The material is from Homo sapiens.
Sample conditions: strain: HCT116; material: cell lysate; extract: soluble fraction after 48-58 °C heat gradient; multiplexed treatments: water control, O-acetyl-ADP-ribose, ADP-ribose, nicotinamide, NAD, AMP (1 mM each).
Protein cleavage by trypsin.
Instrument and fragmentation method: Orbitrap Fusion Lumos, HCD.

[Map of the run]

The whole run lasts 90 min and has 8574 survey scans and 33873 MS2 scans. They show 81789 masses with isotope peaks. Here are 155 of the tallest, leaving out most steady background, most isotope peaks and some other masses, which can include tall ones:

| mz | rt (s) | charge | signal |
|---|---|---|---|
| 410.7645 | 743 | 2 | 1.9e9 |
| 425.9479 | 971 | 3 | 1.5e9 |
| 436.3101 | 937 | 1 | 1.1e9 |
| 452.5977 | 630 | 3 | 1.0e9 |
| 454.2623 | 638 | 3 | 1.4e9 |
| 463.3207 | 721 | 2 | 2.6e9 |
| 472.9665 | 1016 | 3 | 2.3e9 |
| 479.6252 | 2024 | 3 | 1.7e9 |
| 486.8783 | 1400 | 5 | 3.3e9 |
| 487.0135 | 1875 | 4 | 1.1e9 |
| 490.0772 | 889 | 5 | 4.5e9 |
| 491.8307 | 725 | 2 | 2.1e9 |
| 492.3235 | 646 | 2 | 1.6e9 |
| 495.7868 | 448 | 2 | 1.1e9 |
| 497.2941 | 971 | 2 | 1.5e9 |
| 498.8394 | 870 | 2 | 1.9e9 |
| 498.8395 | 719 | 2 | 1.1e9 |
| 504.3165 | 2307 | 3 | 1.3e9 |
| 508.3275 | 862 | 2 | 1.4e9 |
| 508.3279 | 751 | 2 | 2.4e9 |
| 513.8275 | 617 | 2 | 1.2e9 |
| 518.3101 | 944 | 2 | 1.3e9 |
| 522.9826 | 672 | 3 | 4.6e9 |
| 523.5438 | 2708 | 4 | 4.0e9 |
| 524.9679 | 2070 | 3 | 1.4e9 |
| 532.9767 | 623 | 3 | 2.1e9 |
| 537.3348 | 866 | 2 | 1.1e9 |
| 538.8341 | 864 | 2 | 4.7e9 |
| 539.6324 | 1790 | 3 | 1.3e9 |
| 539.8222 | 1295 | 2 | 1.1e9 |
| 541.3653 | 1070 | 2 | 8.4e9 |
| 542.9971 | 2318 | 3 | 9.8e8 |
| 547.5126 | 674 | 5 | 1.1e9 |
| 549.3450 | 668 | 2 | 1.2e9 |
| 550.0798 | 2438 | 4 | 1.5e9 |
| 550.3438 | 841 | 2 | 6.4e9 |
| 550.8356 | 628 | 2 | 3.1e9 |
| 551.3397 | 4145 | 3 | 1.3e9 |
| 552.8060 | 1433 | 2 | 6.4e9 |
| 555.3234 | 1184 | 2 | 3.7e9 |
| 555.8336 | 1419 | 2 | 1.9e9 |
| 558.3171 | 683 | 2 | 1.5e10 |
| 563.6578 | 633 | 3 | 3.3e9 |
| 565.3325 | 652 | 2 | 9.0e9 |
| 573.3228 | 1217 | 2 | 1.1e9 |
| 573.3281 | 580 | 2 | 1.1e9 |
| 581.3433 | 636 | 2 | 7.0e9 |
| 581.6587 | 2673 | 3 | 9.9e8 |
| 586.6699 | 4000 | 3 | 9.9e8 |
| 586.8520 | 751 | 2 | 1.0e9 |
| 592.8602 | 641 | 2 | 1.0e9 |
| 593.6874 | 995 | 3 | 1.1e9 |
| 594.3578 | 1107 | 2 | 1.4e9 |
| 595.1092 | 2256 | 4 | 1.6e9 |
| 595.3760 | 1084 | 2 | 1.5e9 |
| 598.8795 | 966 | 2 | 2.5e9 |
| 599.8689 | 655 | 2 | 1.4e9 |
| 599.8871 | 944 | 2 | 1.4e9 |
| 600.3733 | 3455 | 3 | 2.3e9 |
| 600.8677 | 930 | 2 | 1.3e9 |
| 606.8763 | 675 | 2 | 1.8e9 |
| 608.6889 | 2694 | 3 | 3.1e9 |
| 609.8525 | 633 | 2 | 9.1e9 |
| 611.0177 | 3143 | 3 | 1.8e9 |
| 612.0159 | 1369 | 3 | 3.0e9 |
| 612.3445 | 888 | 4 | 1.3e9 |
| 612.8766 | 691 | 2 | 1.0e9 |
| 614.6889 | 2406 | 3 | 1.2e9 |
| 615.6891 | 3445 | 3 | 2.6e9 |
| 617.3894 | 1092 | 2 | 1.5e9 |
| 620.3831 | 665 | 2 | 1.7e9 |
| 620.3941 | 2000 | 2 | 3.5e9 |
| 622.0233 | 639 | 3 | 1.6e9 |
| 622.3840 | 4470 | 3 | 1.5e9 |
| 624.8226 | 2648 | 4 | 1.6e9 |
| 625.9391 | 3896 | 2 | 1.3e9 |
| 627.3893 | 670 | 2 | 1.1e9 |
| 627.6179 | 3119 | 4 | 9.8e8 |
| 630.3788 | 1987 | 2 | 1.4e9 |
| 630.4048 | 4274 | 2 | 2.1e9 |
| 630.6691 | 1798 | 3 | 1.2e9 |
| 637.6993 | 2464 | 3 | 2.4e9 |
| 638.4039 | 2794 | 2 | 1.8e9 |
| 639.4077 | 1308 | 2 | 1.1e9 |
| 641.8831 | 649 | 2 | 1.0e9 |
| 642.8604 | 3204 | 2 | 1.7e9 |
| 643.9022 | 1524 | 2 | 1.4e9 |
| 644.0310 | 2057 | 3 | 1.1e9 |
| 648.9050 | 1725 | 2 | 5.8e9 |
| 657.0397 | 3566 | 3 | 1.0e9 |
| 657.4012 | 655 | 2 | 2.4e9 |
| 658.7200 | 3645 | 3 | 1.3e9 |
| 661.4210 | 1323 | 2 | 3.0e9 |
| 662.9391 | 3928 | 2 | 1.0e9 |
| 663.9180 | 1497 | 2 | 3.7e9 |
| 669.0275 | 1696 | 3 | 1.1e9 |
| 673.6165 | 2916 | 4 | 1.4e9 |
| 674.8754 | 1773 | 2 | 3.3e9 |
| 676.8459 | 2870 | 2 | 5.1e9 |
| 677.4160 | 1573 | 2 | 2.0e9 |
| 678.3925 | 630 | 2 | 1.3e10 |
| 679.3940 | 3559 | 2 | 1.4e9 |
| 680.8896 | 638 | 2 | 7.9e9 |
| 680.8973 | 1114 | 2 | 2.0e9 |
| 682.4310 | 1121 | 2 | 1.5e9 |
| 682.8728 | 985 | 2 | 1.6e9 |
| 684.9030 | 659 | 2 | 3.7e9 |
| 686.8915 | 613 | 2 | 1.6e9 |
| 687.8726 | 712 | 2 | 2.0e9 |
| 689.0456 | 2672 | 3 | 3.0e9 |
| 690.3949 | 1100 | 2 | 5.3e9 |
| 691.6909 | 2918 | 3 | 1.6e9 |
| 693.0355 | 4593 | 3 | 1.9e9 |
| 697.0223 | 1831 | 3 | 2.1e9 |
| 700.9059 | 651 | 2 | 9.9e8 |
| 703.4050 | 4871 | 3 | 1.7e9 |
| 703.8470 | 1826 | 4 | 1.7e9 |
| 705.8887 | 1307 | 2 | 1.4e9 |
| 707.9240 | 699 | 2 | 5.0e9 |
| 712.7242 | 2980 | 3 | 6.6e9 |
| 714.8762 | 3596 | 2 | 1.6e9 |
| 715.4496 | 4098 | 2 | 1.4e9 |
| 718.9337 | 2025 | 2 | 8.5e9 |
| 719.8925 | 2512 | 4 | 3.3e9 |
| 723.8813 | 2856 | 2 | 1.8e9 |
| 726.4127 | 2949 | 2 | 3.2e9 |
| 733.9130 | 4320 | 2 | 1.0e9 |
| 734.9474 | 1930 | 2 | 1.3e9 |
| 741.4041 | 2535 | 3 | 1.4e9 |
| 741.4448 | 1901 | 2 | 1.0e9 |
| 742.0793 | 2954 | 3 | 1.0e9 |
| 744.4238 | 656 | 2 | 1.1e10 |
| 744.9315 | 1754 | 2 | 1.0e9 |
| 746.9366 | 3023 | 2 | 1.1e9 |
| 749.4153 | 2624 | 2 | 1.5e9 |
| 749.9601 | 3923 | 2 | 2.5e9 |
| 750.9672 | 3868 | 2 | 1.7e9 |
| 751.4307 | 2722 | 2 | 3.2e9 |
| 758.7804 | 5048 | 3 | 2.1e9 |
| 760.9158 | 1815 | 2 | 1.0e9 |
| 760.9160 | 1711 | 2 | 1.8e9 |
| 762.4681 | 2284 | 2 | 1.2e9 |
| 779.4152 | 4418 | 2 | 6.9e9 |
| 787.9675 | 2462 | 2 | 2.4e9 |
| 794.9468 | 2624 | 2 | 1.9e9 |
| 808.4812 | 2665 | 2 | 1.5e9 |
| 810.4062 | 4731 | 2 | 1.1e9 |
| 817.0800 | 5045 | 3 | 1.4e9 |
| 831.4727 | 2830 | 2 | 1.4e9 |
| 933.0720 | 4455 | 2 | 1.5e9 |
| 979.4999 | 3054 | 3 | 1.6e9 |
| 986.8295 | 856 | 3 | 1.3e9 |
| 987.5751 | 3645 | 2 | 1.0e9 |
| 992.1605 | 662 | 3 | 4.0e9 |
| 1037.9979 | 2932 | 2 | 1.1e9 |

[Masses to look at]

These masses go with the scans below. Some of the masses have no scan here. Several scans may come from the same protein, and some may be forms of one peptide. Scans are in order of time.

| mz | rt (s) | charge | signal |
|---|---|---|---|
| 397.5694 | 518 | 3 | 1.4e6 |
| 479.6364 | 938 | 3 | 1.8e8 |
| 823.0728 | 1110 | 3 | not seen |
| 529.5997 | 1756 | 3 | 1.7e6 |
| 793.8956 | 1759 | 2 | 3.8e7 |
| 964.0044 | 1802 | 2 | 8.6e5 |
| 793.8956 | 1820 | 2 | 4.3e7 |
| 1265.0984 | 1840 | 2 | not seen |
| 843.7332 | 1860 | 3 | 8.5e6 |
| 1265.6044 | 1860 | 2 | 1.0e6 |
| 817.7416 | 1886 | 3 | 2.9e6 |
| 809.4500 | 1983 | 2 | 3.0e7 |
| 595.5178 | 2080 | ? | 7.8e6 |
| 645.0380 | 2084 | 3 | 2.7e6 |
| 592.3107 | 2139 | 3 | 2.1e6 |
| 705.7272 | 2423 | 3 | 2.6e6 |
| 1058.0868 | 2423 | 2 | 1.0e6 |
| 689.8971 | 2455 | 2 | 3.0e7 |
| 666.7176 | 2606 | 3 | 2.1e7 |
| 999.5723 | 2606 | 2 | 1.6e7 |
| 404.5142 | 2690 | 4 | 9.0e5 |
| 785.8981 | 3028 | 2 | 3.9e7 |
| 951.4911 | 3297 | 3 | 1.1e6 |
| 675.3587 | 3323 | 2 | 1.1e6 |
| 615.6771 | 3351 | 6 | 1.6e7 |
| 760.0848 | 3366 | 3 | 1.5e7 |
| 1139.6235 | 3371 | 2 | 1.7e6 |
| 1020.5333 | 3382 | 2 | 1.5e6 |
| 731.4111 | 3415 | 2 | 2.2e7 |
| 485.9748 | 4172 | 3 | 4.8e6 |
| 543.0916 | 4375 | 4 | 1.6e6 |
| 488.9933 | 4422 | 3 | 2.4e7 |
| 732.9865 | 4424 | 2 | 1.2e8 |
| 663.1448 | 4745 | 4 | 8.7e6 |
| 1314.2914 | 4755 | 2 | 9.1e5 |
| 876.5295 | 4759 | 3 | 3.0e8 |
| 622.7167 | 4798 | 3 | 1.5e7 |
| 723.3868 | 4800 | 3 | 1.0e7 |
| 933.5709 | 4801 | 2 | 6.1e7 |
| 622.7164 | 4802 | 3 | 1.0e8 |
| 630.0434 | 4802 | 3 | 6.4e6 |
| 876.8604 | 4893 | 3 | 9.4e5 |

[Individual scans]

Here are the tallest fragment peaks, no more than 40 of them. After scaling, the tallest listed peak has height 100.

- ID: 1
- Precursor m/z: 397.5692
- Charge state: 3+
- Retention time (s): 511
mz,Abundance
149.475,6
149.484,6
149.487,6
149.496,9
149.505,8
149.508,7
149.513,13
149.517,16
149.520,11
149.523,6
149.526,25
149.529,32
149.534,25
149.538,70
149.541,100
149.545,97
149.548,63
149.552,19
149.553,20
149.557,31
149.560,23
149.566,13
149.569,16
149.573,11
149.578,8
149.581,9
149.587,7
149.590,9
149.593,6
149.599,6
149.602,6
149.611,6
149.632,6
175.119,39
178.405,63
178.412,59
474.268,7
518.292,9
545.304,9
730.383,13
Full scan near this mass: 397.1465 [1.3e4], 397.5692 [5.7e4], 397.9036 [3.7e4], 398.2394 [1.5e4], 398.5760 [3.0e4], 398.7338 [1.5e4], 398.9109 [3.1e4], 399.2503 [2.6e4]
ID: [TMTpro]-RGQAALDR
ID confidence: 80%
Protein: Large ribosomal subunit protein uL13 (RPL13A, P40429), if the peptide is right
Fragment matches:
y1 175.119
y4 474.268
y5 545.304
y7 730.383

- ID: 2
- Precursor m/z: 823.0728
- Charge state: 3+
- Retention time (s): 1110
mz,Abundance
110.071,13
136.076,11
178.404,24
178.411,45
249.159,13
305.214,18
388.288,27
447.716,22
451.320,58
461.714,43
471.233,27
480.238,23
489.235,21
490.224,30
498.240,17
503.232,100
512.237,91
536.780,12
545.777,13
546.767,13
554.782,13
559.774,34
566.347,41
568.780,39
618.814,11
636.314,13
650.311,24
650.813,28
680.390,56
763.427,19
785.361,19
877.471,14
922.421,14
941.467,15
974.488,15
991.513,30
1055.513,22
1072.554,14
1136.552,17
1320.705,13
ID: [Acetyl]-M[Oxidation]DIRPNHTIYINNM[Oxidation]NDK[TMTpro]
ID confidence: 99%
Protein: U2 small nuclear ribonucleoprotein B'' (SNRPB2, P08579)
Fragment matches:
y1 451.320
y2 566.347
y3 680.390
y5 941.467
y5^2 471.233
y6 1055.513
b6 785.361
b7 922.421
b7^2 461.714
b8^2 512.237
b9 1136.552
b9^2 568.780
b10^2 650.311
y4-CH4SO 763.427
y5-CH4SO 877.471
y6-CH4SO 991.513
b8-H2O^2 503.232
b9-CH4SO 1072.554
b9-H2O^2 559.774
imm. H 110.071
imm. Y 136.076
whole tag 305.214
b10^2 isotope 650.813

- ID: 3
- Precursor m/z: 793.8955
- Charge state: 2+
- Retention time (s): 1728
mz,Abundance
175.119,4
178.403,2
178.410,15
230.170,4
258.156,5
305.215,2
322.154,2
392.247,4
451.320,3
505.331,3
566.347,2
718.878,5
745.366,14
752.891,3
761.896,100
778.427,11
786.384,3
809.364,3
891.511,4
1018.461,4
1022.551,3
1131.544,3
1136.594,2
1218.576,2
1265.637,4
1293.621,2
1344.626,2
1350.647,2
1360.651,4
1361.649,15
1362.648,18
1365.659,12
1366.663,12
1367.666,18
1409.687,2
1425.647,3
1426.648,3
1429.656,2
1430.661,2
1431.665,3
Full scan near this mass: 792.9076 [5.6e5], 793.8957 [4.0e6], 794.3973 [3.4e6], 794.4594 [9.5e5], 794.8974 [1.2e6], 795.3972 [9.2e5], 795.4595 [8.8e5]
ID: [TMTpro]-SLGTDLMNEM[Oxidation]R
ID confidence: 90%
Protein: Integrin beta-1 (ITGB1, P05556)
Fragment matches:
y1 175.119
y2 322.154
y6 809.364
b1 392.247
b2 505.331
b5 778.427
b6 891.511
b7 1022.551
b8 1136.594
b9 1265.637
y2-CH4SO 258.156
y6-CH4SO 745.366
y9-CH4SO 1018.461
y10-CH4SO 1131.544
prec-CH4SO^2 761.896
whole tag 305.215

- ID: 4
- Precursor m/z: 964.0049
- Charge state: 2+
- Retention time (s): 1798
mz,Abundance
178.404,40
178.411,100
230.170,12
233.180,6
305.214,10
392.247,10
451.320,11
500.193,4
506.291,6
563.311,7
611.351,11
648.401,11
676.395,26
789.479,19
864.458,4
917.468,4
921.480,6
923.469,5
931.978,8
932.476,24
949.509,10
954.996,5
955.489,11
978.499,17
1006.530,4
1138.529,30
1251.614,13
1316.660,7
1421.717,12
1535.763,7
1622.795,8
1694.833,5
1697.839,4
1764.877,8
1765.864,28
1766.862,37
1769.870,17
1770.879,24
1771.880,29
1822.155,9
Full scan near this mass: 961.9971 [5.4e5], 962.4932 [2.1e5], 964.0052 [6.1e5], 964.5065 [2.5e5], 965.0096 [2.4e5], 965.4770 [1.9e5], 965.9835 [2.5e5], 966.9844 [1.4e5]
ID: [TMTpro]-SNGLIC[Carbamidomethyl]GGN[Ammonia-loss]GVC[Carbamidomethyl]K[TMTpro]
ID confidence: 70%
Protein: Integrin beta-1 (ITGB1, P05556), if the peptide is right
Fragment matches:
y1 451.320
y2 611.351
y5 864.458
y6 921.480
y7 978.499
y8 1138.529
y9 1251.614
y11 1421.717
y12 1535.763
b1 392.247
b2 506.291
b3 563.311
b4 676.395
b5 789.479
b6 949.509
b7 1006.530
b11 1316.660
b6-NH3 932.476
a4 648.401
prec-H2O^2 954.996
prec-NH3^2 955.489
whole tag 305.214

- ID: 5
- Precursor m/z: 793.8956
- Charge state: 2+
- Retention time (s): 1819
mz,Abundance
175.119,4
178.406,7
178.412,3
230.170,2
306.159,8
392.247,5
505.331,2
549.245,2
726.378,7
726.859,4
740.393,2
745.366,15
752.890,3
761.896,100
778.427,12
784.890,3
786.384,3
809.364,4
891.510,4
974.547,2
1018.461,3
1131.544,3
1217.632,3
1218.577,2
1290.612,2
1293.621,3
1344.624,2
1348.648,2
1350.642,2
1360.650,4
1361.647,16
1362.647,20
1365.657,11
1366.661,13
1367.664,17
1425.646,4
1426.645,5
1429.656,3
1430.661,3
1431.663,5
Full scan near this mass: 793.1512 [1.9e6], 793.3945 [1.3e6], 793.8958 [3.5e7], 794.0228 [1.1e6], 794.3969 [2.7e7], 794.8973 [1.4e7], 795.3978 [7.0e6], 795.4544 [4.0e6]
The same precursor as scan 3, but 2 min later. A modification may sit on another residue here, which would move the fragments between the two sites. Recurring here: scan 3's b1, b2, b5, b6, y1 and y6.
ID: [TMTpro]-SLGTDLM[Oxidation]NEMR
ID confidence: 90%
Protein: Integrin beta-1 (ITGB1, P05556)
Fragment matches:
y1 175.119
y2 306.159
y4 549.245
y6 809.364
b1 392.247
b2 505.331
b5 778.427
b6 891.510
y6-CH4SO 745.366
y9-CH4SO 1018.461
y10-CH4SO 1131.544
b7-CH4SO 974.547
b9-CH4SO 1217.632
prec-CH4SO^2 761.896
prec-H2O^2 784.890

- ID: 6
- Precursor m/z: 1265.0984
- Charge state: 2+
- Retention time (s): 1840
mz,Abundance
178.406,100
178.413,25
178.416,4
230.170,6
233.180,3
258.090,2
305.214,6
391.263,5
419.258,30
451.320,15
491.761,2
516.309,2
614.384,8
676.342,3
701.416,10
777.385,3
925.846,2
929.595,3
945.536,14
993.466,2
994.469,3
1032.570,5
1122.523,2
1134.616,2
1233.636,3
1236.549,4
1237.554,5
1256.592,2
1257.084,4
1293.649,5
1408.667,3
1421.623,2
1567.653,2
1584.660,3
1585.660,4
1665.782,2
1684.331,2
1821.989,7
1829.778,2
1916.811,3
ID: [TMTpro]-NPC[Carbamidomethyl]TSEQN[Deamidated]C[Carbamidomethyl]TSPFSYK[TMTpro]
ID confidence: 90%
Also possible: [TMTpro]-NPC[Carbamidomethyl]TSEQ[Deamidated]NC[Carbamidomethyl]TSPFSYK[TMTpro] (10%)
The doubt is over which residue is modified.
Protein: Integrin beta-1 (ITGB1, P05556)
Fragment matches, assuming the first:
y1 451.320
y2 614.384
y3 701.416
y5 945.536
y6 1032.570
y8 1293.649
y9 1408.667
y11 1665.782
b1 419.258
b2 516.309
b3 676.342
b4 777.385
b6 993.466
b8 1236.549
b11 1584.660
a1 391.263
prec-NH3^2 1256.592
whole tag 305.214
b6 isotope 994.469
b8 isotope 1237.554
prec-NH3^2 isotope 1257.084
b11 isotope 1585.660

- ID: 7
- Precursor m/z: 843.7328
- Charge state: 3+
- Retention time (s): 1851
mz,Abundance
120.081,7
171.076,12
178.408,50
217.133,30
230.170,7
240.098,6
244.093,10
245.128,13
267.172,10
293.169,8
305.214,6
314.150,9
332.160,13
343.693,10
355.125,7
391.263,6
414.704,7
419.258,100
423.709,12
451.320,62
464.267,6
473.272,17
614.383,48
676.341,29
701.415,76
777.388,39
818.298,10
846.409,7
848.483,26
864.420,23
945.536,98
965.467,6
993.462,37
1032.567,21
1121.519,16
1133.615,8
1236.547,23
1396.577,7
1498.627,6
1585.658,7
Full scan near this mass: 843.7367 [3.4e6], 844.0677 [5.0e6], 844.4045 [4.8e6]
The same neutral mass as scan 6, at another charge and at about the same time. Shared peaks include that scan's b4, b6, b8, y1, y2, y3, y5 and y6.
ID: [TMTpro]-NPC[Carbamidomethyl]TSEQN[Deamidated]C[Carbamidomethyl]TSPFSYK[TMTpro]
ID confidence: 98%
Protein: Integrin beta-1 (ITGB1, P05556)
Fragment matches:
y1 451.320
y2 614.383
y3 701.415
y4 848.483
y5 945.536
y5^2 473.272
y6 1032.567
y7 1133.615
b1 419.258
b3 676.341
b4 777.388
b5 864.420
b6 993.462
b7 1121.519
b8 1236.547
b9 1396.577
y5-H2O^2 464.267
b5-H2O 846.409
a1 391.263
a6 965.467
internal PF-CO 217.133
internal QN[Deamidated] 244.093
internal PF 245.128
internal SPF-H2O 314.150
internal SPF 332.160
imm. F 120.081
whole tag 305.214

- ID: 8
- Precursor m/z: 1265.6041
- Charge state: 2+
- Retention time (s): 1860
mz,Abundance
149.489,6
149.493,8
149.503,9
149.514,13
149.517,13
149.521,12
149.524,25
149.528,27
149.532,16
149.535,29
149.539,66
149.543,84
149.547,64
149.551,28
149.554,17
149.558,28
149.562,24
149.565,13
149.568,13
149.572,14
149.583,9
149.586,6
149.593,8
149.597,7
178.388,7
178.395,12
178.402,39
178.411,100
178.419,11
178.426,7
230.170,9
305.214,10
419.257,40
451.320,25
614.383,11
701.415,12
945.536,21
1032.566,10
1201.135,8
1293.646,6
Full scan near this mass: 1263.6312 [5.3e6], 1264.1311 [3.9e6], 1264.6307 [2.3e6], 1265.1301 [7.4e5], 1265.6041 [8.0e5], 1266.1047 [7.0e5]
ID: [TMTpro]-NPC[Carbamidomethyl]TSEQNC[Carbamidomethyl]TSPFSYK[TMTpro] via the M+2 peak
ID confidence: 40%
Also possible: [TMTpro]-NPC[Carbamidomethyl]TSEQN[Deamidated]C[Carbamidomethyl]TSPFSYK[TMTpro] via the M+1 peak (35%); [TMTpro]-NPC[Carbamidomethyl]TSEQ[Deamidated]NC[Carbamidomethyl]TSPFSYK[TMTpro] via the M+1 peak (10%)
A deamidated peptide is hard to tell from a heavier isotope of the unmodified one.
Protein: Integrin beta-1 (ITGB1, P05556)
Fragment matches, assuming the first:
y1 451.320
y2 614.383
y3 701.415
y5 945.536
y6 1032.566
y8 1293.646
b1 419.257
whole tag 305.214

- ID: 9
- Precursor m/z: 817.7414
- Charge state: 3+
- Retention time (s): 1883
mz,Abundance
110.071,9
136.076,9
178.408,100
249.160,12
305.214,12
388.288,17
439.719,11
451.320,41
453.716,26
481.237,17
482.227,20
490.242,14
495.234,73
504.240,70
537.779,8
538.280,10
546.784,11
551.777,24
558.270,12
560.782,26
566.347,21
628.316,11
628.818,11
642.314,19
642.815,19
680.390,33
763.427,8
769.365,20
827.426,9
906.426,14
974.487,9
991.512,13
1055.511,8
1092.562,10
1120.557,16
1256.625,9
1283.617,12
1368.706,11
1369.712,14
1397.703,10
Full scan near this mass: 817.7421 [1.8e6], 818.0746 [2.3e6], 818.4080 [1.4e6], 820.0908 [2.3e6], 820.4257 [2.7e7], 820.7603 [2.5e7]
Compared with scan 2, the neutral mass is about 15.99 Da lighter. Recurring here: scan 2's y1, y2, y3 and y6. Moved by the same mass, divided by the ion's charge: that scan's b6 to 769.365, b7 to 906.426, b7^2 to 453.716, b8^2 to 504.240, b9 to 1120.557.
ID: [Acetyl]-MDIRPNHTIYINNM[Oxidation]NDK[TMTpro]
ID confidence: 99%
Protein: U2 small nuclear ribonucleoprotein B'' (SNRPB2, P08579)
Fragment matches:
y1 451.320
y2 566.347
y3 680.390
y4 827.426
y6 1055.511
b4 558.270
b6 769.365
b7 906.426
b7^2 453.716
b8^2 504.240
b9 1120.557
b9^2 560.782
b10 1283.617
b10^2 642.314
y4-CH4SO 763.427
y6-CH4SO 991.512
b8-H2O^2 495.234
b9-H2O^2 551.777
a9 1092.562
imm. H 110.071
imm. Y 136.076
whole tag 305.214
b10^2 isotope 642.815

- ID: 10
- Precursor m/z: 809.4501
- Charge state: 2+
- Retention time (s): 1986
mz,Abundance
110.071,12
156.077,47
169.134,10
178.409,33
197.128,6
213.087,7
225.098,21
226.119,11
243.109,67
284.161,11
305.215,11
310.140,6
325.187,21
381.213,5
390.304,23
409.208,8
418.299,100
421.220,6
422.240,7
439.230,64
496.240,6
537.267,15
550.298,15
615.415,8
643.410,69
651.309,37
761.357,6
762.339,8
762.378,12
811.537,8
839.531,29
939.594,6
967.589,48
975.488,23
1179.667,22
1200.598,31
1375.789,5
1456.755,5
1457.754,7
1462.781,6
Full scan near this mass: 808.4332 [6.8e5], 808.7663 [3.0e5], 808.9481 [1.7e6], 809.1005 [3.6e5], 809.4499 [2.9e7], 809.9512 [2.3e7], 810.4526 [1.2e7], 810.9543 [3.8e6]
ID: [TMTpro]-LPQPVQPDPVSH
ID confidence: 99%
Protein: Integrin beta-1 (ITGB1, P05556)
Fragment matches:
y1 156.077
y2 243.109
y4 439.230
y6 651.309
y9 975.488
y11 1200.598
b1 418.299
b3 643.410
b5 839.531
b6 967.589
b8 1179.667
b10 1375.789
y2-H2O 225.098
y4-H2O 421.220
y7-H2O 761.357
y7-NH3 762.339
a1 390.304
a3 615.415
a5 811.537
a6 939.594
internal PV-CO 169.134
internal PV 197.128
internal PD 213.087
internal PQ 226.119
internal PVS 284.161
internal PDP 310.140
internal QPV 325.187
internal PDPV 409.208
internal PQPV 422.240
internal PDPVS 496.240
internal PVQPD 537.267
internal PQPVQ 550.298
imm. H 110.071
whole tag 305.215

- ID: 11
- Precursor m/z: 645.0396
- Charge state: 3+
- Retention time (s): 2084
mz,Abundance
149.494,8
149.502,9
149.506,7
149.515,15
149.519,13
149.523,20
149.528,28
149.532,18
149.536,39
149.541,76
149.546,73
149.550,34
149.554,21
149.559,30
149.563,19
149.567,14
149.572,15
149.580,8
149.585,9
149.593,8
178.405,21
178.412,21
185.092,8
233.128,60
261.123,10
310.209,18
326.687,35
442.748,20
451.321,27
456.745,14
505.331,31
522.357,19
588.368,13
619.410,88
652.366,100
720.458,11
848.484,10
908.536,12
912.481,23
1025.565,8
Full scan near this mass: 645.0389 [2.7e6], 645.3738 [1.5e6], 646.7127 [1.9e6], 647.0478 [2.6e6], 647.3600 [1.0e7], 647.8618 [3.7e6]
ID: [TMTpro]-TVM[Oxidation]PYISTTPAK[TMTpro]
ID confidence: 99%
Protein: Integrin beta-1 (ITGB1, P05556)
Fragment matches:
y1 451.321
y2 522.357
y3 619.410
y3^2 310.209
y4 720.458
y6 908.536
b2 505.331
b3 652.366
b5 912.481
b6 1025.565
b3-CH4SO 588.368
b5-CH4SO 848.484

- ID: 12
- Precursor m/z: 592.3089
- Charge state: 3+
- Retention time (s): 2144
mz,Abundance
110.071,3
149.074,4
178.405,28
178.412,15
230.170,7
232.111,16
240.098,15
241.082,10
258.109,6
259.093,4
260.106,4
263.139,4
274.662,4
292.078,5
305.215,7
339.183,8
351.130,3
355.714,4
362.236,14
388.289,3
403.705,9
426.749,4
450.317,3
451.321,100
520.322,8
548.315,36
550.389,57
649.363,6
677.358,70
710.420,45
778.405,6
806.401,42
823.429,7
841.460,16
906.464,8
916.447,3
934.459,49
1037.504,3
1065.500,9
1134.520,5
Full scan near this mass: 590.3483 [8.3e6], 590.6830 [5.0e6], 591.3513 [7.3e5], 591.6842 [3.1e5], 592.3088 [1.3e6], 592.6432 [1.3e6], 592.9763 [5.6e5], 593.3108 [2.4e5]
ID: [TMTpro]-GWEEQMC[Carbamidomethyl]VK[TMTpro]
ID confidence: 99%
Protein: ATP-dependent 6-phosphofructokinase, platelet type (PFKP, Q01813)
Fragment matches:
y1 451.321
y2 550.389
y3 710.420
y3^2 355.714
y4 841.460
b1 362.236
b2 548.315
b3 677.358
b4 806.401
b5 934.459
b6 1065.500
b5-H2O 916.447
a2 520.322
a3 649.363
a4 778.405
a5 906.464
a6 1037.504
internal QM-CO 232.111
internal EQ-H2O 240.098
internal EE-H2O 241.082
internal EQ 258.109
internal EE 259.093
internal QM 260.106
internal MC[Carbamidomethyl] 292.078
whole tag 305.215

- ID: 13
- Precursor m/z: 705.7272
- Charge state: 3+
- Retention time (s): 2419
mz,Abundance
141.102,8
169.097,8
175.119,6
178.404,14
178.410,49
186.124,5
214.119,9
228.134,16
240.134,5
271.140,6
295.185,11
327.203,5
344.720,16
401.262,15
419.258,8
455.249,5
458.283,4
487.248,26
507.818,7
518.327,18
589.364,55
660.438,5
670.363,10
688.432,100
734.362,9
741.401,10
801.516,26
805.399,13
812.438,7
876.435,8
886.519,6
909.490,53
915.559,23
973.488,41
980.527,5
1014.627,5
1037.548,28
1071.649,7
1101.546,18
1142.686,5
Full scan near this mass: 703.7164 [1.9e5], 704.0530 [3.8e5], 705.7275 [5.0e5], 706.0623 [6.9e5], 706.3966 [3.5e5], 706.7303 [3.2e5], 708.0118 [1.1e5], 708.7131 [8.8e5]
ID: [TMTpro]-NVAVINVGAPAAGM[Oxidation]NAAVR
ID confidence: 99%
Protein: ATP-dependent 6-phosphofructokinase, platelet type (PFKP, Q01813)
Fragment matches:
y1 175.119
y7 734.362
y8 805.399
y9 876.435
y10 973.488
y10^2 487.248
y12 1101.546
b1 419.258
b2 518.327
b3 589.364
b4 688.432
b5 801.516
b6 915.559
b7 1014.627
b8 1071.649
b9 1142.686
y7-CH4SO 670.363
y8-CH4SO 741.401
y9-CH4SO 812.438
y10-CH4SO 909.490
y10-CH4SO^2 455.249
y11-CH4SO 980.527
y12-CH4SO 1037.548
a4 660.438
internal AP-CO 141.102
internal AP 169.097
internal NV-CO 186.124
internal NV 214.119
internal IN 228.134
internal APA 240.134
internal NVG 271.140
internal VIN 327.203

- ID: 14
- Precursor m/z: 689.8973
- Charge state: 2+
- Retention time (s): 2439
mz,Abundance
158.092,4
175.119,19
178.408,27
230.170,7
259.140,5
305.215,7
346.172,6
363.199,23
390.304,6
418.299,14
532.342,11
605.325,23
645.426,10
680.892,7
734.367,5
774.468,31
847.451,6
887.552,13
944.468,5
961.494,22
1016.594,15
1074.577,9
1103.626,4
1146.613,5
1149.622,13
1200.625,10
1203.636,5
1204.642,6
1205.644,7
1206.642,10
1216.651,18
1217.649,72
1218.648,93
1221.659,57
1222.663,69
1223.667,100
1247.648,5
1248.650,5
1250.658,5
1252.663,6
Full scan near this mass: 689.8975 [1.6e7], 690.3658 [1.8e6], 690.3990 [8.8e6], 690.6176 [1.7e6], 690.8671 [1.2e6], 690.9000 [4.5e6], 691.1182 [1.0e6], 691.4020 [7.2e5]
ID: [TMTpro]-LNLELESTR
ID confidence: 99%
Protein: Rho GTPase-activating protein 29 (ARHGAP29, Q52LW3)
Fragment matches:
y1 175.119
y3 363.199
y5 605.325
y6 734.367
y7 847.451
y8 961.494
b1 418.299
b2 532.342
b3 645.426
b4 774.468
b5 887.552
b6 1016.594
b7 1103.626
y1-NH3 158.092
y2-NH3 259.140
y3-NH3 346.172
y8-NH3 944.468
a1 390.304
prec-H2O^2 680.892
whole tag 305.215

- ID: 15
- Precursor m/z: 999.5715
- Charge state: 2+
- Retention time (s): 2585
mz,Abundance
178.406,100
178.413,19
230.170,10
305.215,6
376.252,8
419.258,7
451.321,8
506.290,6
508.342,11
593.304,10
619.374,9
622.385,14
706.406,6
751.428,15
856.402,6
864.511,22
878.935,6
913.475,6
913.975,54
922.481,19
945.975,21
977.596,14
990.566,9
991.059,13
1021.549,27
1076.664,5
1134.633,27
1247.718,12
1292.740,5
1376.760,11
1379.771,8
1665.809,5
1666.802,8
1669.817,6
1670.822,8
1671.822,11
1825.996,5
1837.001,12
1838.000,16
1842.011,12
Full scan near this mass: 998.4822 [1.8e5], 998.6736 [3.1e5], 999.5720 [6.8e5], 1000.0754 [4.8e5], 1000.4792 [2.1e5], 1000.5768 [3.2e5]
ID: [TMTpro]-NSLSSEVILENGK[TMTpro]
ID confidence: 99%
Protein: Integrin beta-1 (ITGB1, P05556)
Fragment matches:
y1 451.321
y2 508.342
y3 622.385
y4 751.428
y5 864.511
y6 977.596
y7 1076.664
y9 1292.740
y10 1379.771
b1 419.258
b2 506.290
b3 619.374
b4 706.406
b6 922.481
b7 1021.549
b8 1134.633
b9 1247.718
b10 1376.760
prec-H2O^2 990.566
prec-NH3^2 991.059
whole tag 305.215

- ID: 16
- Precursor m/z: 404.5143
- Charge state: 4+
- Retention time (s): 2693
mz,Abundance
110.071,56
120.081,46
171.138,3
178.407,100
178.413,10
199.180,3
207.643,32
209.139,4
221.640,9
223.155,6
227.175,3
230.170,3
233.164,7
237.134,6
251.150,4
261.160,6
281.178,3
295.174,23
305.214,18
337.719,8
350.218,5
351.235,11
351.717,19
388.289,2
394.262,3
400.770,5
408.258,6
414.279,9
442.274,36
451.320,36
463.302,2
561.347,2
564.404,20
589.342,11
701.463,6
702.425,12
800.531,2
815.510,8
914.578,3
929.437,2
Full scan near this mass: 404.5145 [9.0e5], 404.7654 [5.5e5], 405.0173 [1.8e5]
ID: [TMTpro]-HFLIVHLK[TMTpro]
ID confidence: 99%
Protein: Rho GTPase-activating protein 29 (ARHGAP29, Q52LW3)
Fragment matches:
y1 451.320
y2 564.404
y3 701.463
y3^2 351.235
y4 800.531
y4^2 400.770
b1 442.274
b1^2 221.640
b2 589.342
b2^2 295.174
b3 702.425
b3^2 351.717
b4 815.510
b4^2 408.258
b5 914.578
a1 414.279
a2 561.347
internal LI-CO 199.180
internal VH-CO 209.139
internal HL-CO 223.155
internal LI 227.175
internal FL-CO 233.164
internal VH 237.134
internal HL 251.150
internal FL 261.160
internal IVH 350.218
internal LIVH 463.302
imm. H 110.071
imm. F 120.081
whole tag 305.214

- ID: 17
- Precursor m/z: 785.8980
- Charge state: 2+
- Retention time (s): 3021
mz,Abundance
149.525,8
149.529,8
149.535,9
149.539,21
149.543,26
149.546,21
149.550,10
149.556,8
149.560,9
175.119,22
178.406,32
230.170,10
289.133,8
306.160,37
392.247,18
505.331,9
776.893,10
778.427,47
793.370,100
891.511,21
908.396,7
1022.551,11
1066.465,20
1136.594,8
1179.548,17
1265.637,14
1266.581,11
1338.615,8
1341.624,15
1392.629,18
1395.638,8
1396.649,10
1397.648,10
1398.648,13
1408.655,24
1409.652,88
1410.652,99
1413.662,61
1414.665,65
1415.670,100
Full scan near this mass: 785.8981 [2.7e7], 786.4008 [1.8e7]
Relative to scan 3, the neutral mass is about 15.99 Da lighter. Shared peaks include that scan's b1, b2, b5, b6, b7, b8, b9 and y1. Shifted by that mass: scan 3's y2 to 306.160, y6 to 793.370.
ID: [TMTpro]-SLGTDLMNEMR
ID confidence: 99%
Protein: Integrin beta-1 (ITGB1, P05556)
Fragment matches:
y1 175.119
y2 306.160
y6 793.370
y7 908.396
y9 1066.465
y10 1179.548
b1 392.247
b2 505.331
b5 778.427
b6 891.511
b7 1022.551
b8 1136.594
b9 1265.637
y2-NH3 289.133
prec-H2O^2 776.893

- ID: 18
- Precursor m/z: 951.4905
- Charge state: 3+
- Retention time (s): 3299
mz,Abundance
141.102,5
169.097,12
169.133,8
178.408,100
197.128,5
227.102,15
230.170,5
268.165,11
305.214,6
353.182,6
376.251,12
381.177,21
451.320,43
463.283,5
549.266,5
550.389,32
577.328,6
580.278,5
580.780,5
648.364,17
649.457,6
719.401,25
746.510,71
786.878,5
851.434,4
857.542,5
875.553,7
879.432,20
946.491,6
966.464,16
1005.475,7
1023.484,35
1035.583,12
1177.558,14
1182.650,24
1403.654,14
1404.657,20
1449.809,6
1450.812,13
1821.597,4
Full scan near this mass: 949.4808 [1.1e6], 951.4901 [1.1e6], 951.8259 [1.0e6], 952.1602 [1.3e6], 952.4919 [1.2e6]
ID: [TMTpro]-ASGGAAC[Carbamidomethyl]SGPGPEPAVFC[Carbamidomethyl]EPVVK[TMTpro]
ID confidence: 99%
Protein: 2',5'-phosphodiesterase 12 (PDE12, Q6L8Q7)
Fragment matches:
y1 451.320
y2 550.389
y3 649.457
y4 746.510
y5 875.553
y6 1035.583
y7 1182.650
y10 1449.809
b1 376.251
b2 463.283
b4 577.328
b5 648.364
b6 719.401
b7 879.432
b8 966.464
b9 1023.484
b11 1177.558
b13 1403.654
y5-H2O 857.542
b9-H2O 1005.475
a7 851.434
internal PA-CO 141.102
internal PA 169.097
internal PV-CO 169.133
internal PV 197.128
internal PE 227.102
internal PAV 268.165
internal PGPE 381.177
internal PGPEPA 549.266
whole tag 305.214
b13 isotope 1404.657

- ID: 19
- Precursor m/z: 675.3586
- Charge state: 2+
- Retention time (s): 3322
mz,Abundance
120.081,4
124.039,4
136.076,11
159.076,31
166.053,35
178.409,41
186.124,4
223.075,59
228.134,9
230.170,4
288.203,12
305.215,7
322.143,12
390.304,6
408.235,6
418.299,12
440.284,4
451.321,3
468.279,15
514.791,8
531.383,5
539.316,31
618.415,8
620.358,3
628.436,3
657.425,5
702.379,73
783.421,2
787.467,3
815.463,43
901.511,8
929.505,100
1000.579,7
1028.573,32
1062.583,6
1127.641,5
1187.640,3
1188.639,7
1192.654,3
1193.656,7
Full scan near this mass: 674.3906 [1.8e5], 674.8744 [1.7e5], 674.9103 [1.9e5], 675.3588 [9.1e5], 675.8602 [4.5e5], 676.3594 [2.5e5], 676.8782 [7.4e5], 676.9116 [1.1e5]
ID: [TMTpro]-YAYLNVVGM[Oxidation]
ID confidence: 99%
Protein: ATP-dependent 6-phosphofructokinase, platelet type (PFKP, Q01813)
Fragment matches:
y1 166.053
y2 223.075
y3 322.143
b1 468.279
b2 539.316
b3 702.379
b4 815.463
b5 929.505
b6 1028.573
b7 1127.641
y2-CH4SO 159.076
a1 440.284
a4 787.467
a5 901.511
a6 1000.579
internal LN 228.134
imm. Y 136.076
whole tag 305.215

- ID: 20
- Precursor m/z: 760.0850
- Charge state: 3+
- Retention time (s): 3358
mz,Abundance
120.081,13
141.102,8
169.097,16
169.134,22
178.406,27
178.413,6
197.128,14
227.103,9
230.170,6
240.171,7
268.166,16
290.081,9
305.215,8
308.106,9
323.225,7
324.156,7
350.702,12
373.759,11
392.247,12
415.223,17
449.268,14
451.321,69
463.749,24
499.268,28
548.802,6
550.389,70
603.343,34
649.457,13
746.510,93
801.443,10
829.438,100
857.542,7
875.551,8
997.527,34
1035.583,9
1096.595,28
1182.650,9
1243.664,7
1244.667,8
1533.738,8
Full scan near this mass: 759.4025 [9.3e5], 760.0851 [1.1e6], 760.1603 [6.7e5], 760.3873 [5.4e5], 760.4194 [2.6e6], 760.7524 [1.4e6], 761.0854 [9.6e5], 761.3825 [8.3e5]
Relative to scan 18, this peptide measures about 574.22 Da lighter. The peaks in common include scan 18's y1, y2, y3, y4, y5, y6 and y7. Moved by the same mass: that scan's b8 to 392.247 (b1 here), b9 to 449.268 (b2 here), b11 to 603.343 (b4 here), b13 to 829.438 (b6 here).
ID: [TMTpro]-SGPGPEPAVFC[Carbamidomethyl]EPVVK[TMTpro]
ID confidence: 99%
Protein: 2',5'-phosphodiesterase 12 (PDE12, Q6L8Q7)
Fragment matches:
y1 451.321
y2 550.389
y3 649.457
y4 746.510
y4^2 373.759
y5 875.551
y6 1035.583
y7 1182.650
b1 392.247
b2 449.268
b4 603.343
b6 829.438
b8 997.527
b9 1096.595
b10 1243.664
y5-H2O 857.542
a6 801.443
internal PA-CO 141.102
internal PA 169.097
internal PV-CO 169.134
internal PV 197.128
internal PE 227.103
internal PAV 268.166
internal C[Carbamidomethyl]E 290.081
internal FC[Carbamidomethyl] 308.106
internal PEP 324.156
imm. F 120.081
whole tag 305.215
b10 isotope 1244.667

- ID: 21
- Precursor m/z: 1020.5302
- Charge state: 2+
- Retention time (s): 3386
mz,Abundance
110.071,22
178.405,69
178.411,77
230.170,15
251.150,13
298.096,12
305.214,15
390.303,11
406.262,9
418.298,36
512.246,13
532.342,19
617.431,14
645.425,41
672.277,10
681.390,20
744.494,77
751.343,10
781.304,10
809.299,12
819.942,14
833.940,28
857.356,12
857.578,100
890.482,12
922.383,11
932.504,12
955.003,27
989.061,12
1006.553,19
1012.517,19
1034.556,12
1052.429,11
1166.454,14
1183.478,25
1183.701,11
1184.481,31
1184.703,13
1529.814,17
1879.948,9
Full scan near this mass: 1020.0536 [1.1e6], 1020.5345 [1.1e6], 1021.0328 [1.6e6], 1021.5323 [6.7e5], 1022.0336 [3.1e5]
ID: [TMTpro]-LGGIVLPNDGQC[Carbamidomethyl]HLEN
ID confidence: 99%
Protein: Integrin beta-1 (ITGB1, P05556)
Fragment matches:
y4 512.246
y5 672.277
y7 857.356
y10 1183.478
b1 418.298
b3 532.342
b4 645.425
b5 744.494
b6 857.578
b9 1183.701
y10-NH3 1166.454
a1 390.303
a4 617.431
internal HL 251.150
internal C[Carbamidomethyl]H 298.096
imm. H 110.071
whole tag 305.214
y10 isotope 1184.481
b9 isotope 1184.703

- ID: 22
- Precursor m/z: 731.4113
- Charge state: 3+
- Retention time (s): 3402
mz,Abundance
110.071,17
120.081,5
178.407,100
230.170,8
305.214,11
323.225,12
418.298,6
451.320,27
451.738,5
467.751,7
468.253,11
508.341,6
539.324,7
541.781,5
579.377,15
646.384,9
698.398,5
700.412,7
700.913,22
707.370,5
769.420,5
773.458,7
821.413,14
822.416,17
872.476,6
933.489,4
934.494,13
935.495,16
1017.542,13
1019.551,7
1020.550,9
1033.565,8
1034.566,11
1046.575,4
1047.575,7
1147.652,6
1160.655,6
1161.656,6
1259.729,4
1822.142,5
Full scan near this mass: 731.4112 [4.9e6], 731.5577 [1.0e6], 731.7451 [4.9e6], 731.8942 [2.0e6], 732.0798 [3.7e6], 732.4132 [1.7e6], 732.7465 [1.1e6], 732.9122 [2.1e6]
ID: [TMTpro]-C[Carbamidomethyl]LENLVIIC[Carbamidomethyl]GHQK[TMTpro]
ID confidence: 98%
Protein: Rho GTPase-activating protein 29 (ARHGAP29, Q52LW3)
Fragment matches:
y1 451.320
y2 579.377
y4 773.458
y5 933.489
y6 1046.575
b3 707.370
b4 821.413
b5 934.494
b6 1033.565
b8 1259.729
imm. H 110.071
whole tag 305.214

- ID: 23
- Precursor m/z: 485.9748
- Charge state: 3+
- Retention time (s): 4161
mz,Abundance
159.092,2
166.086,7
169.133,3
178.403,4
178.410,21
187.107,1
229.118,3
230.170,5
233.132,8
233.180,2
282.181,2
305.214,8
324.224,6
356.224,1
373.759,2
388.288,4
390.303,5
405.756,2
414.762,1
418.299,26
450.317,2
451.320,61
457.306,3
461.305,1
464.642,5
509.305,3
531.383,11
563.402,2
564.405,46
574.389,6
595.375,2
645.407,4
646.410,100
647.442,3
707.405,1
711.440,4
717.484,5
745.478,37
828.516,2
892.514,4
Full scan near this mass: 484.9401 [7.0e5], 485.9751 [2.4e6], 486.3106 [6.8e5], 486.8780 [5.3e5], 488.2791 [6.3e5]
ID: [TMTpro]-ILDVM[Oxidation]LK[TMTpro]
ID confidence: 99%
Protein: Coiled-coil domain-containing protein 134 (CCDC134, Q9H6E4)
Fragment matches:
y1 451.320
y2 564.405
y3 711.440
y3^2 356.224
y4^2 405.756
b1 418.299
b2 531.383
b3 646.410
b4 745.478
b5 892.514
y3-CH4SO 647.442
y3-CH4SO^2 324.224
y4-CH4SO^2 373.759
b5-CH4SO 828.516
a1 390.303
a4 717.484
prec-CH4SO^3 464.642
internal LD 229.118
whole tag 305.214

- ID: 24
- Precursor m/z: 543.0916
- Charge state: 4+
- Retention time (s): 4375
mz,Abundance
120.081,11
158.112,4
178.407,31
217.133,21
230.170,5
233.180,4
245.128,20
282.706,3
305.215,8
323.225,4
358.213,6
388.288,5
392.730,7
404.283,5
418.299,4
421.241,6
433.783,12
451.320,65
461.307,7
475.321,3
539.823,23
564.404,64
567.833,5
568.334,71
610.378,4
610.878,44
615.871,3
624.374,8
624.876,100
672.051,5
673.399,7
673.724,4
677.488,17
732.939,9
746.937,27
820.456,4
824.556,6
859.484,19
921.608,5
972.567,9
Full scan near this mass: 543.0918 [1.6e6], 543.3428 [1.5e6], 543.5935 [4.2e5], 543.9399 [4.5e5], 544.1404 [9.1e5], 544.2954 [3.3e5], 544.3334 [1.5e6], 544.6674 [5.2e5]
ID: [TMTpro]-K[TMTpro]EPDGIPFILK[TMTpro]
ID confidence: 99%
Protein: Rho GTPase-activating protein 29 (ARHGAP29, Q52LW3)
Fragment matches:
y1 451.320
y2 564.404
y2^2 282.706
y3 677.488
y4 824.556
y5 921.608
y5^2 461.307
b2^2 433.783
b4^2 539.823
b5^2 568.334
b6^2 624.876
b7^2 673.399
b8^2 746.937
b6-H2O^2 615.871
internal PF-CO 217.133
internal PF 245.128
internal IPF 358.213
imm. F 120.081
whole tag 305.215

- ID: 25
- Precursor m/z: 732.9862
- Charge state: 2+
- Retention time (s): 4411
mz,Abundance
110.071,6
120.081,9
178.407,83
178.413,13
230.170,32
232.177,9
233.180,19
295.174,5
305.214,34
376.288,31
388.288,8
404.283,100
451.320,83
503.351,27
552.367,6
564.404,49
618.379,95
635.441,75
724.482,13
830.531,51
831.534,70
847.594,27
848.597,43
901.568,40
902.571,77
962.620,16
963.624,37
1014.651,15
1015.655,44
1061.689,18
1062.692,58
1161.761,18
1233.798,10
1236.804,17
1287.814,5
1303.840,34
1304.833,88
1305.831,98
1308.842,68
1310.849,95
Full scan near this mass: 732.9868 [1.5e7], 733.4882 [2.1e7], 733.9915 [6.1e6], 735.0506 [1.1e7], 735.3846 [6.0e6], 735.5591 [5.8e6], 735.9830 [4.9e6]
ID: [TMTpro]-VVDIVALK[TMTpro]
ID confidence: 99%
Protein: U2 small nuclear ribonucleoprotein B'' (SNRPB2, P08579)
Fragment matches:
y1 451.320
y2 564.404
y3 635.441
y5 847.594
y6 962.620
y7 1061.689
b1 404.283
b2 503.351
b3 618.379
b5 830.531
b6 901.568
b7 1014.651
a1 376.288
whole tag 305.214

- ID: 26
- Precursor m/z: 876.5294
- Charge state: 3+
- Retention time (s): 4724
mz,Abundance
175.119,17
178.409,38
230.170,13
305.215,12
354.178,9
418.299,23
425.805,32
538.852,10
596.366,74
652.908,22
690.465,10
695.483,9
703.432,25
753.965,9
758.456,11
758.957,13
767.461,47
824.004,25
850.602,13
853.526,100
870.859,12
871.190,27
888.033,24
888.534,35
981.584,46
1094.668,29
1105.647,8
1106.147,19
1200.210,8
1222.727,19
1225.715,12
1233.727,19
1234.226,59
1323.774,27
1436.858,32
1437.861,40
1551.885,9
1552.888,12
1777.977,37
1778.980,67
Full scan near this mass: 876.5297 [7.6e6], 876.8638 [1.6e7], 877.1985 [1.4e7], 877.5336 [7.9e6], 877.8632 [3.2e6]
ID: [TMTpro]-LK[TMTpro]PEDITQIQPQQLVLR
ID confidence: 99%
Protein: Integrin beta-1 (ITGB1, P05556)
Fragment matches:
y1 175.119
y7 853.526
y8 981.584
y9 1094.668
y10 1222.727
y11 1323.774
y12 1436.858
y13 1551.885
y15 1777.977
y16^2 1105.647
b1 418.299
b2 850.602
b2^2 425.805
b4^2 538.852
b5^2 596.366
b6^2 652.908
b7^2 703.432
b8^2 767.461
b9^2 824.004
b10^2 888.033
b8-H2O^2 758.456
prec-NH3^3 870.859
internal QPQ 354.178
whole tag 305.215
b8-H2O^2 isotope 758.957
prec-NH3^3 isotope 871.190
b10^2 isotope 888.534
y16^2 isotope 1106.147
y12 isotope 1437.861
y13 isotope 1552.888
y15 isotope 1778.980

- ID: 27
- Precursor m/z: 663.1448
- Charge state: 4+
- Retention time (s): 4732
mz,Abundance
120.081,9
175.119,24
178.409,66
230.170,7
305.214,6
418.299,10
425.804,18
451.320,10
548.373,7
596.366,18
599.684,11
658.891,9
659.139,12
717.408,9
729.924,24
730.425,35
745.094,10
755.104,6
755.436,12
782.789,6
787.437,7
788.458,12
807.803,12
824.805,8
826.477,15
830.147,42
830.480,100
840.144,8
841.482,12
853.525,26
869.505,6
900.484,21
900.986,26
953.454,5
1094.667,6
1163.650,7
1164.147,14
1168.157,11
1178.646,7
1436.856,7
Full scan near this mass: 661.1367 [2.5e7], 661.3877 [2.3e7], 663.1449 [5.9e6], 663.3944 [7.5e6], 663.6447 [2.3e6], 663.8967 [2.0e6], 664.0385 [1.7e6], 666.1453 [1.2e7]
ID: [TMTpro]-LK[TMTpro]PEDITQIQPQQLVLR + a sodium ion in place of a proton (+21.982 Da) (site open)
ID confidence: 40%
Protein: Integrin beta-1 (ITGB1, P05556), if the peptide is right
Fragment matches:
y1 175.119
y7 853.525
y9 1094.667
y12 1436.856
y13^2 787.437
y15^2 900.484
b1 418.299
b2^2 425.804
b9-NH3^2 826.477
prec-NH3^4 658.891
whole tag 305.214
prec-NH3^4 isotope 659.139
y15^2 isotope 900.986

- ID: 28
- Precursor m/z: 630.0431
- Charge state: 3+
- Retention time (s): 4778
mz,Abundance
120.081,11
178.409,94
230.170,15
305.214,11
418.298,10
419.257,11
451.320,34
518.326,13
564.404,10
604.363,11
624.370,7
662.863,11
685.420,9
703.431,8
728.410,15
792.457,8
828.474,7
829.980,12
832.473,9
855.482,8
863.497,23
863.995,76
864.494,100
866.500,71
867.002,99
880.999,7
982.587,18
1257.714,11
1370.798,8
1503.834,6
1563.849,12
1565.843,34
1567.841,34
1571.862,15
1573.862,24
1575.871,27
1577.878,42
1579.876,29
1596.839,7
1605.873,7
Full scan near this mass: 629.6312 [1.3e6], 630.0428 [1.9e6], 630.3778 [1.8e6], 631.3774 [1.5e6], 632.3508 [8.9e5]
ID: [TMTpro]-NVIFQPVAELK[TMTpro] + a sodium ion in place of a proton (+21.982 Da) (site open)
ID confidence: 40%
Protein: ATP-dependent 6-phosphofructokinase, platelet type (PFKP, Q01813), if the peptide is right
Fragment matches:
y1 451.320
y2 564.404
y6 982.587
y8 1257.714
y9 1370.798
b1 419.257
b2 518.326
prec-NH3^3 624.370
imm. F 120.081
whole tag 305.214

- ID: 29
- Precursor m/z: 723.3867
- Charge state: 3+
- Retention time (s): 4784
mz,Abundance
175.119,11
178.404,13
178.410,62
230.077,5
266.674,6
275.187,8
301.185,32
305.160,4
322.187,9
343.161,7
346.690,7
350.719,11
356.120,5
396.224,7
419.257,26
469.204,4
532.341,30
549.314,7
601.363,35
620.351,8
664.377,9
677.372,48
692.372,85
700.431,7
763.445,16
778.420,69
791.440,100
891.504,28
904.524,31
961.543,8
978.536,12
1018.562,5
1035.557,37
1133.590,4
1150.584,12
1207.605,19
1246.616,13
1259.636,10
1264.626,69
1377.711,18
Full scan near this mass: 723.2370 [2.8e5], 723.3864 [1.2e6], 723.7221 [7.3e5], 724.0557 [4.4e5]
ID: [TMTpro]-NLC[Carbamidomethyl]VIGGDGSLTGANLFR
ID confidence: 65%
Also possible: [TMTpro]-NLC[Carbamidomethyl]VIGGDGSLTGANIFR (35%)
The I/L forms fit the peaks equally well.
Protein: ATP-dependent 6-phosphofructokinase, platelet type (PFKP, Q01813) (or a close relative)
Fragment matches, assuming the first:
y1 175.119
y2 322.187
y4 549.314
y5 620.351
y6 677.372
y7 778.420
y8 891.504
y9 978.536
y10 1035.557
y11 1150.584
y12 1207.605
y13 1264.626
y14 1377.711
b1 419.257
b2 532.341
b3 692.372
b4 791.440
b5 904.524
b6 961.543
b7 1018.562
b8 1133.590
y2-NH3 305.160
y13-H2O 1246.616
b10-H2O 1259.636
a3 664.377
a4 763.445
internal GGD 230.077
internal IGGD 343.161

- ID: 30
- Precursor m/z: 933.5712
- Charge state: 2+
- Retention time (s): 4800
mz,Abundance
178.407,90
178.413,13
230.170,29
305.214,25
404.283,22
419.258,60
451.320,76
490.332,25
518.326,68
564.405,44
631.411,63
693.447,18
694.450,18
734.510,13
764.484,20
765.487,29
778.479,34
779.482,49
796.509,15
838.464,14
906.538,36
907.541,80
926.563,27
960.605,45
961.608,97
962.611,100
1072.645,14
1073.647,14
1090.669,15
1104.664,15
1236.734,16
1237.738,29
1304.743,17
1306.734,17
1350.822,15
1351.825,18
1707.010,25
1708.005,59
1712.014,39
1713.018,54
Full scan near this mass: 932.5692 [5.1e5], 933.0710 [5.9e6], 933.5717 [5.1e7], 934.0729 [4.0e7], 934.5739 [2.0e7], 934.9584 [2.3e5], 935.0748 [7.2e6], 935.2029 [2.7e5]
ID: [TMTpro]-NVIFQPVAELK[TMTpro]
ID confidence: 99%
Protein: ATP-dependent 6-phosphofructokinase, platelet type (PFKP, Q01813)
Fragment matches:
y1 451.320
y2 564.405
y3 693.447
y4 764.484
y6 960.605
b1 419.258
b2 518.326
b3 631.411
b4 778.479
b5 906.538
a2 490.332
whole tag 305.214

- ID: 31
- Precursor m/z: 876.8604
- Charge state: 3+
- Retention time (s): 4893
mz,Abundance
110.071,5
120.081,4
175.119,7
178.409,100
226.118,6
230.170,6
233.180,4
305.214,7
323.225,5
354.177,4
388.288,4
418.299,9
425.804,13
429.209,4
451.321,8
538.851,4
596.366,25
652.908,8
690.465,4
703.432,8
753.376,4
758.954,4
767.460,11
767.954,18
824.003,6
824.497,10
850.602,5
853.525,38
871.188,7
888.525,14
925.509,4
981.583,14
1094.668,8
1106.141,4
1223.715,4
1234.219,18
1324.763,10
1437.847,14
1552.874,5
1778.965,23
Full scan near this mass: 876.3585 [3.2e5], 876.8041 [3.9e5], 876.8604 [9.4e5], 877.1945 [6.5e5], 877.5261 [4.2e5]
Compared with scan 26, this peptide measures about 0.99 Da heavier. The peaks in common include scan 26's b4^2, b5^2, b6^2, b7^2, y1, y7, y8 and y9. Shifted by that mass, divided by the ion's charge: scan 26's b8^2 to 767.954, b9^2 to 824.497, b10^2 to 888.525, y10 to 1223.715, y11 to 1324.763.
ID: [TMTpro]-LK[TMTpro]PEDITQ[Deamidated]IQPQQLVLR
ID confidence: 99%
Protein: Integrin beta-1 (ITGB1, P05556)
Fragment matches:
y1 175.119
y7 853.525
y8 981.583
y9 1094.668
y10 1223.715
y11 1324.763
y12 1437.847
y13 1552.874
y15 1778.965
y16^2 1106.141
b1 418.299
b2 850.602
b2^2 425.804
b4^2 538.851
b5^2 596.366
b6^2 652.908
b7^2 703.432
b8^2 767.954
b9^2 824.497
b10^2 888.525
b8-H2O^2 758.954
prec-NH3^3 871.188
internal QP 226.118
internal QPQ 354.177
whole tag 305.214

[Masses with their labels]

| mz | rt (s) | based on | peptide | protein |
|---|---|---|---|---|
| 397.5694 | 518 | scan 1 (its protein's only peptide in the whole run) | [TMTpro]-RGQAALDR (uncertain) | RPL13A, if the peptide is right (rests on one peptide) |
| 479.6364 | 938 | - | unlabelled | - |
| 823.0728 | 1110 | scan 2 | [Acetyl]-M[Oxidation]DIRPNHTIYINNM[Oxidation]NDK[TMTpro] | SNRPB2 |
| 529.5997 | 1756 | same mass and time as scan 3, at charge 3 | [TMTpro]-SLGTDLMNEM[Oxidation]R | ITGB1 |
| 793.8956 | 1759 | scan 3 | [TMTpro]-SLGTDLMNEM[Oxidation]R | ITGB1 |
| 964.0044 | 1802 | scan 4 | [TMTpro]-SNGLIC[Carbamidomethyl]GGN[Ammonia-loss]GVC[Carbamidomethyl]K[TMTpro] (uncertain) | ITGB1, if the peptide is right |
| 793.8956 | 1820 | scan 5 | [TMTpro]-SLGTDLM[Oxidation]NEMR | ITGB1 |
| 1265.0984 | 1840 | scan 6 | [TMTpro]-NPC[Carbamidomethyl]TSEQN[Deamidated]C[Carbamidomethyl]TSPFSYK[TMTpro] (site uncertain) | ITGB1 |
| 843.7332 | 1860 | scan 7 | [TMTpro]-NPC[Carbamidomethyl]TSEQN[Deamidated]C[Carbamidomethyl]TSPFSYK[TMTpro] | ITGB1 |
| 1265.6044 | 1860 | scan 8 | [TMTpro]-NPC[Carbamidomethyl]TSEQNC[Carbamidomethyl]TSPFSYK[TMTpro] via the M+2 peak (uncertain) | ITGB1 |
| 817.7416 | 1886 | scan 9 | [Acetyl]-MDIRPNHTIYINNM[Oxidation]NDK[TMTpro] | SNRPB2 |
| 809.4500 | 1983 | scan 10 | [TMTpro]-LPQPVQPDPVSH | ITGB1 |
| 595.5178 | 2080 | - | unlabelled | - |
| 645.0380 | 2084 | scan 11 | [TMTpro]-TVM[Oxidation]PYISTTPAK[TMTpro] | ITGB1 |
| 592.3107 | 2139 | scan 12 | [TMTpro]-GWEEQMC[Carbamidomethyl]VK[TMTpro] | PFKP |
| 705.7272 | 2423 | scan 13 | [TMTpro]-NVAVINVGAPAAGM[Oxidation]NAAVR | PFKP |
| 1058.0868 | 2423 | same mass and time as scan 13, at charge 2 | [TMTpro]-NVAVINVGAPAAGM[Oxidation]NAAVR | PFKP |
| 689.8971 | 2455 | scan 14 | [TMTpro]-LNLELESTR | ARHGAP29 |
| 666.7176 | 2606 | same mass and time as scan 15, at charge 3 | [TMTpro]-NSLSSEVILENGK[TMTpro] | ITGB1 |
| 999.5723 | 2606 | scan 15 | [TMTpro]-NSLSSEVILENGK[TMTpro] | ITGB1 |
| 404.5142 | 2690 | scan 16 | [TMTpro]-HFLIVHLK[TMTpro] | ARHGAP29 |
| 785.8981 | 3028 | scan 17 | [TMTpro]-SLGTDLMNEMR | ITGB1 |
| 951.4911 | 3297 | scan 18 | [TMTpro]-ASGGAAC[Carbamidomethyl]SGPGPEPAVFC[Carbamidomethyl]EPVVK[TMTpro] | PDE12 |
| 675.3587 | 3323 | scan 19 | [TMTpro]-YAYLNVVGM[Oxidation] | PFKP |
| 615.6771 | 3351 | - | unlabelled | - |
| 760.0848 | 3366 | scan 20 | [TMTpro]-SGPGPEPAVFC[Carbamidomethyl]EPVVK[TMTpro] | PDE12 |
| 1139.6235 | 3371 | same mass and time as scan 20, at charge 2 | [TMTpro]-SGPGPEPAVFC[Carbamidomethyl]EPVVK[TMTpro] | PDE12 |
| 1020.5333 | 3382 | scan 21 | [TMTpro]-LGGIVLPNDGQC[Carbamidomethyl]HLEN | ITGB1 |
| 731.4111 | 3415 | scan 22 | [TMTpro]-C[Carbamidomethyl]LENLVIIC[Carbamidomethyl]GHQK[TMTpro] | ARHGAP29 |
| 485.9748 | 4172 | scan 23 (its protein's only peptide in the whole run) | [TMTpro]-ILDVM[Oxidation]LK[TMTpro] | CCDC134 (rests on one peptide) |
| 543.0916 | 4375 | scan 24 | [TMTpro]-K[TMTpro]EPDGIPFILK[TMTpro] | ARHGAP29 |
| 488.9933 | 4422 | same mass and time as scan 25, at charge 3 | [TMTpro]-VVDIVALK[TMTpro] | SNRPB2 |
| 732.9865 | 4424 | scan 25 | [TMTpro]-VVDIVALK[TMTpro] | SNRPB2 |
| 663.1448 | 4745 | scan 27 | [TMTpro]-LK[TMTpro]PEDITQIQPQQLVLR and a sodium ion in place of a proton (+21.982 Da), position not fixed by the fragments (only a guess) | ITGB1, if the peptide is right |
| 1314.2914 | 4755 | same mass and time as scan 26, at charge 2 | [TMTpro]-LK[TMTpro]PEDITQIQPQQLVLR | ITGB1 |
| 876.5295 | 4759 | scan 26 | [TMTpro]-LK[TMTpro]PEDITQIQPQQLVLR | ITGB1 |
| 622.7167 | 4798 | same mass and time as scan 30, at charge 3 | [TMTpro]-NVIFQPVAELK[TMTpro] | PFKP |
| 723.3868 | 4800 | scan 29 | [TMTpro]-NLC[Carbamidomethyl]VIGGDGSLTGANLFR (I or L uncertain) | PFKP (or a close relative) |
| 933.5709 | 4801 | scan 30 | [TMTpro]-NVIFQPVAELK[TMTpro] | PFKP |
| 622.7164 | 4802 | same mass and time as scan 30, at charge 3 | [TMTpro]-NVIFQPVAELK[TMTpro] | PFKP |
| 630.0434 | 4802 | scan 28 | [TMTpro]-NVIFQPVAELK[TMTpro] and a sodium ion in place of a proton (+21.982 Da), position not fixed by the fragments (only a guess) | PFKP, if the peptide is right |
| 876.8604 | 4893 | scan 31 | [TMTpro]-LK[TMTpro]PEDITQ[Deamidated]IQPQQLVLR | ITGB1 |

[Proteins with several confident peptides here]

- Scans 2, 9 and 25: 2 peptides of U2 small nuclear ribonucleoprotein B'' (SNRPB2, P08579). These scans cover residues 1-17 and 37-44 of its 225 residues.
- Scans 3, 5, 6, 7, 8, 10, 11, 15, 17, 21, 26 and 31: 7 peptides of Integrin beta-1 (ITGB1, P05556). These scans cover residues 106-122, 164-174, 191-202, 205-220, 290-305, 376-388 and 679-690 of its 798 residues. Scans 4 and 27 may belong here too.
- Scans 12, 13, 19, 29 and 30: 5 peptides of ATP-dependent 6-phosphofructokinase, platelet type (PFKP, Q01813). These scans cover residues 121-138, 162-170, 247-255, 412-430 and 726-736 of its 784 residues. 1 of the peptides could also come from a close relative. Scan 28 may belong here too.
- Scans 14, 16, 22 and 24: 4 peptides of Rho GTPase-activating protein 29 (ARHGAP29, Q52LW3). These scans cover residues 230-238, 649-661, 679-689 and 819-826 of its 1261 residues.
- Scans 18 and 20: 2 peptides of 2',5'-phosphodiesterase 12 (PDE12, Q6L8Q7). These scans cover residues 102-124 of its 609 residues.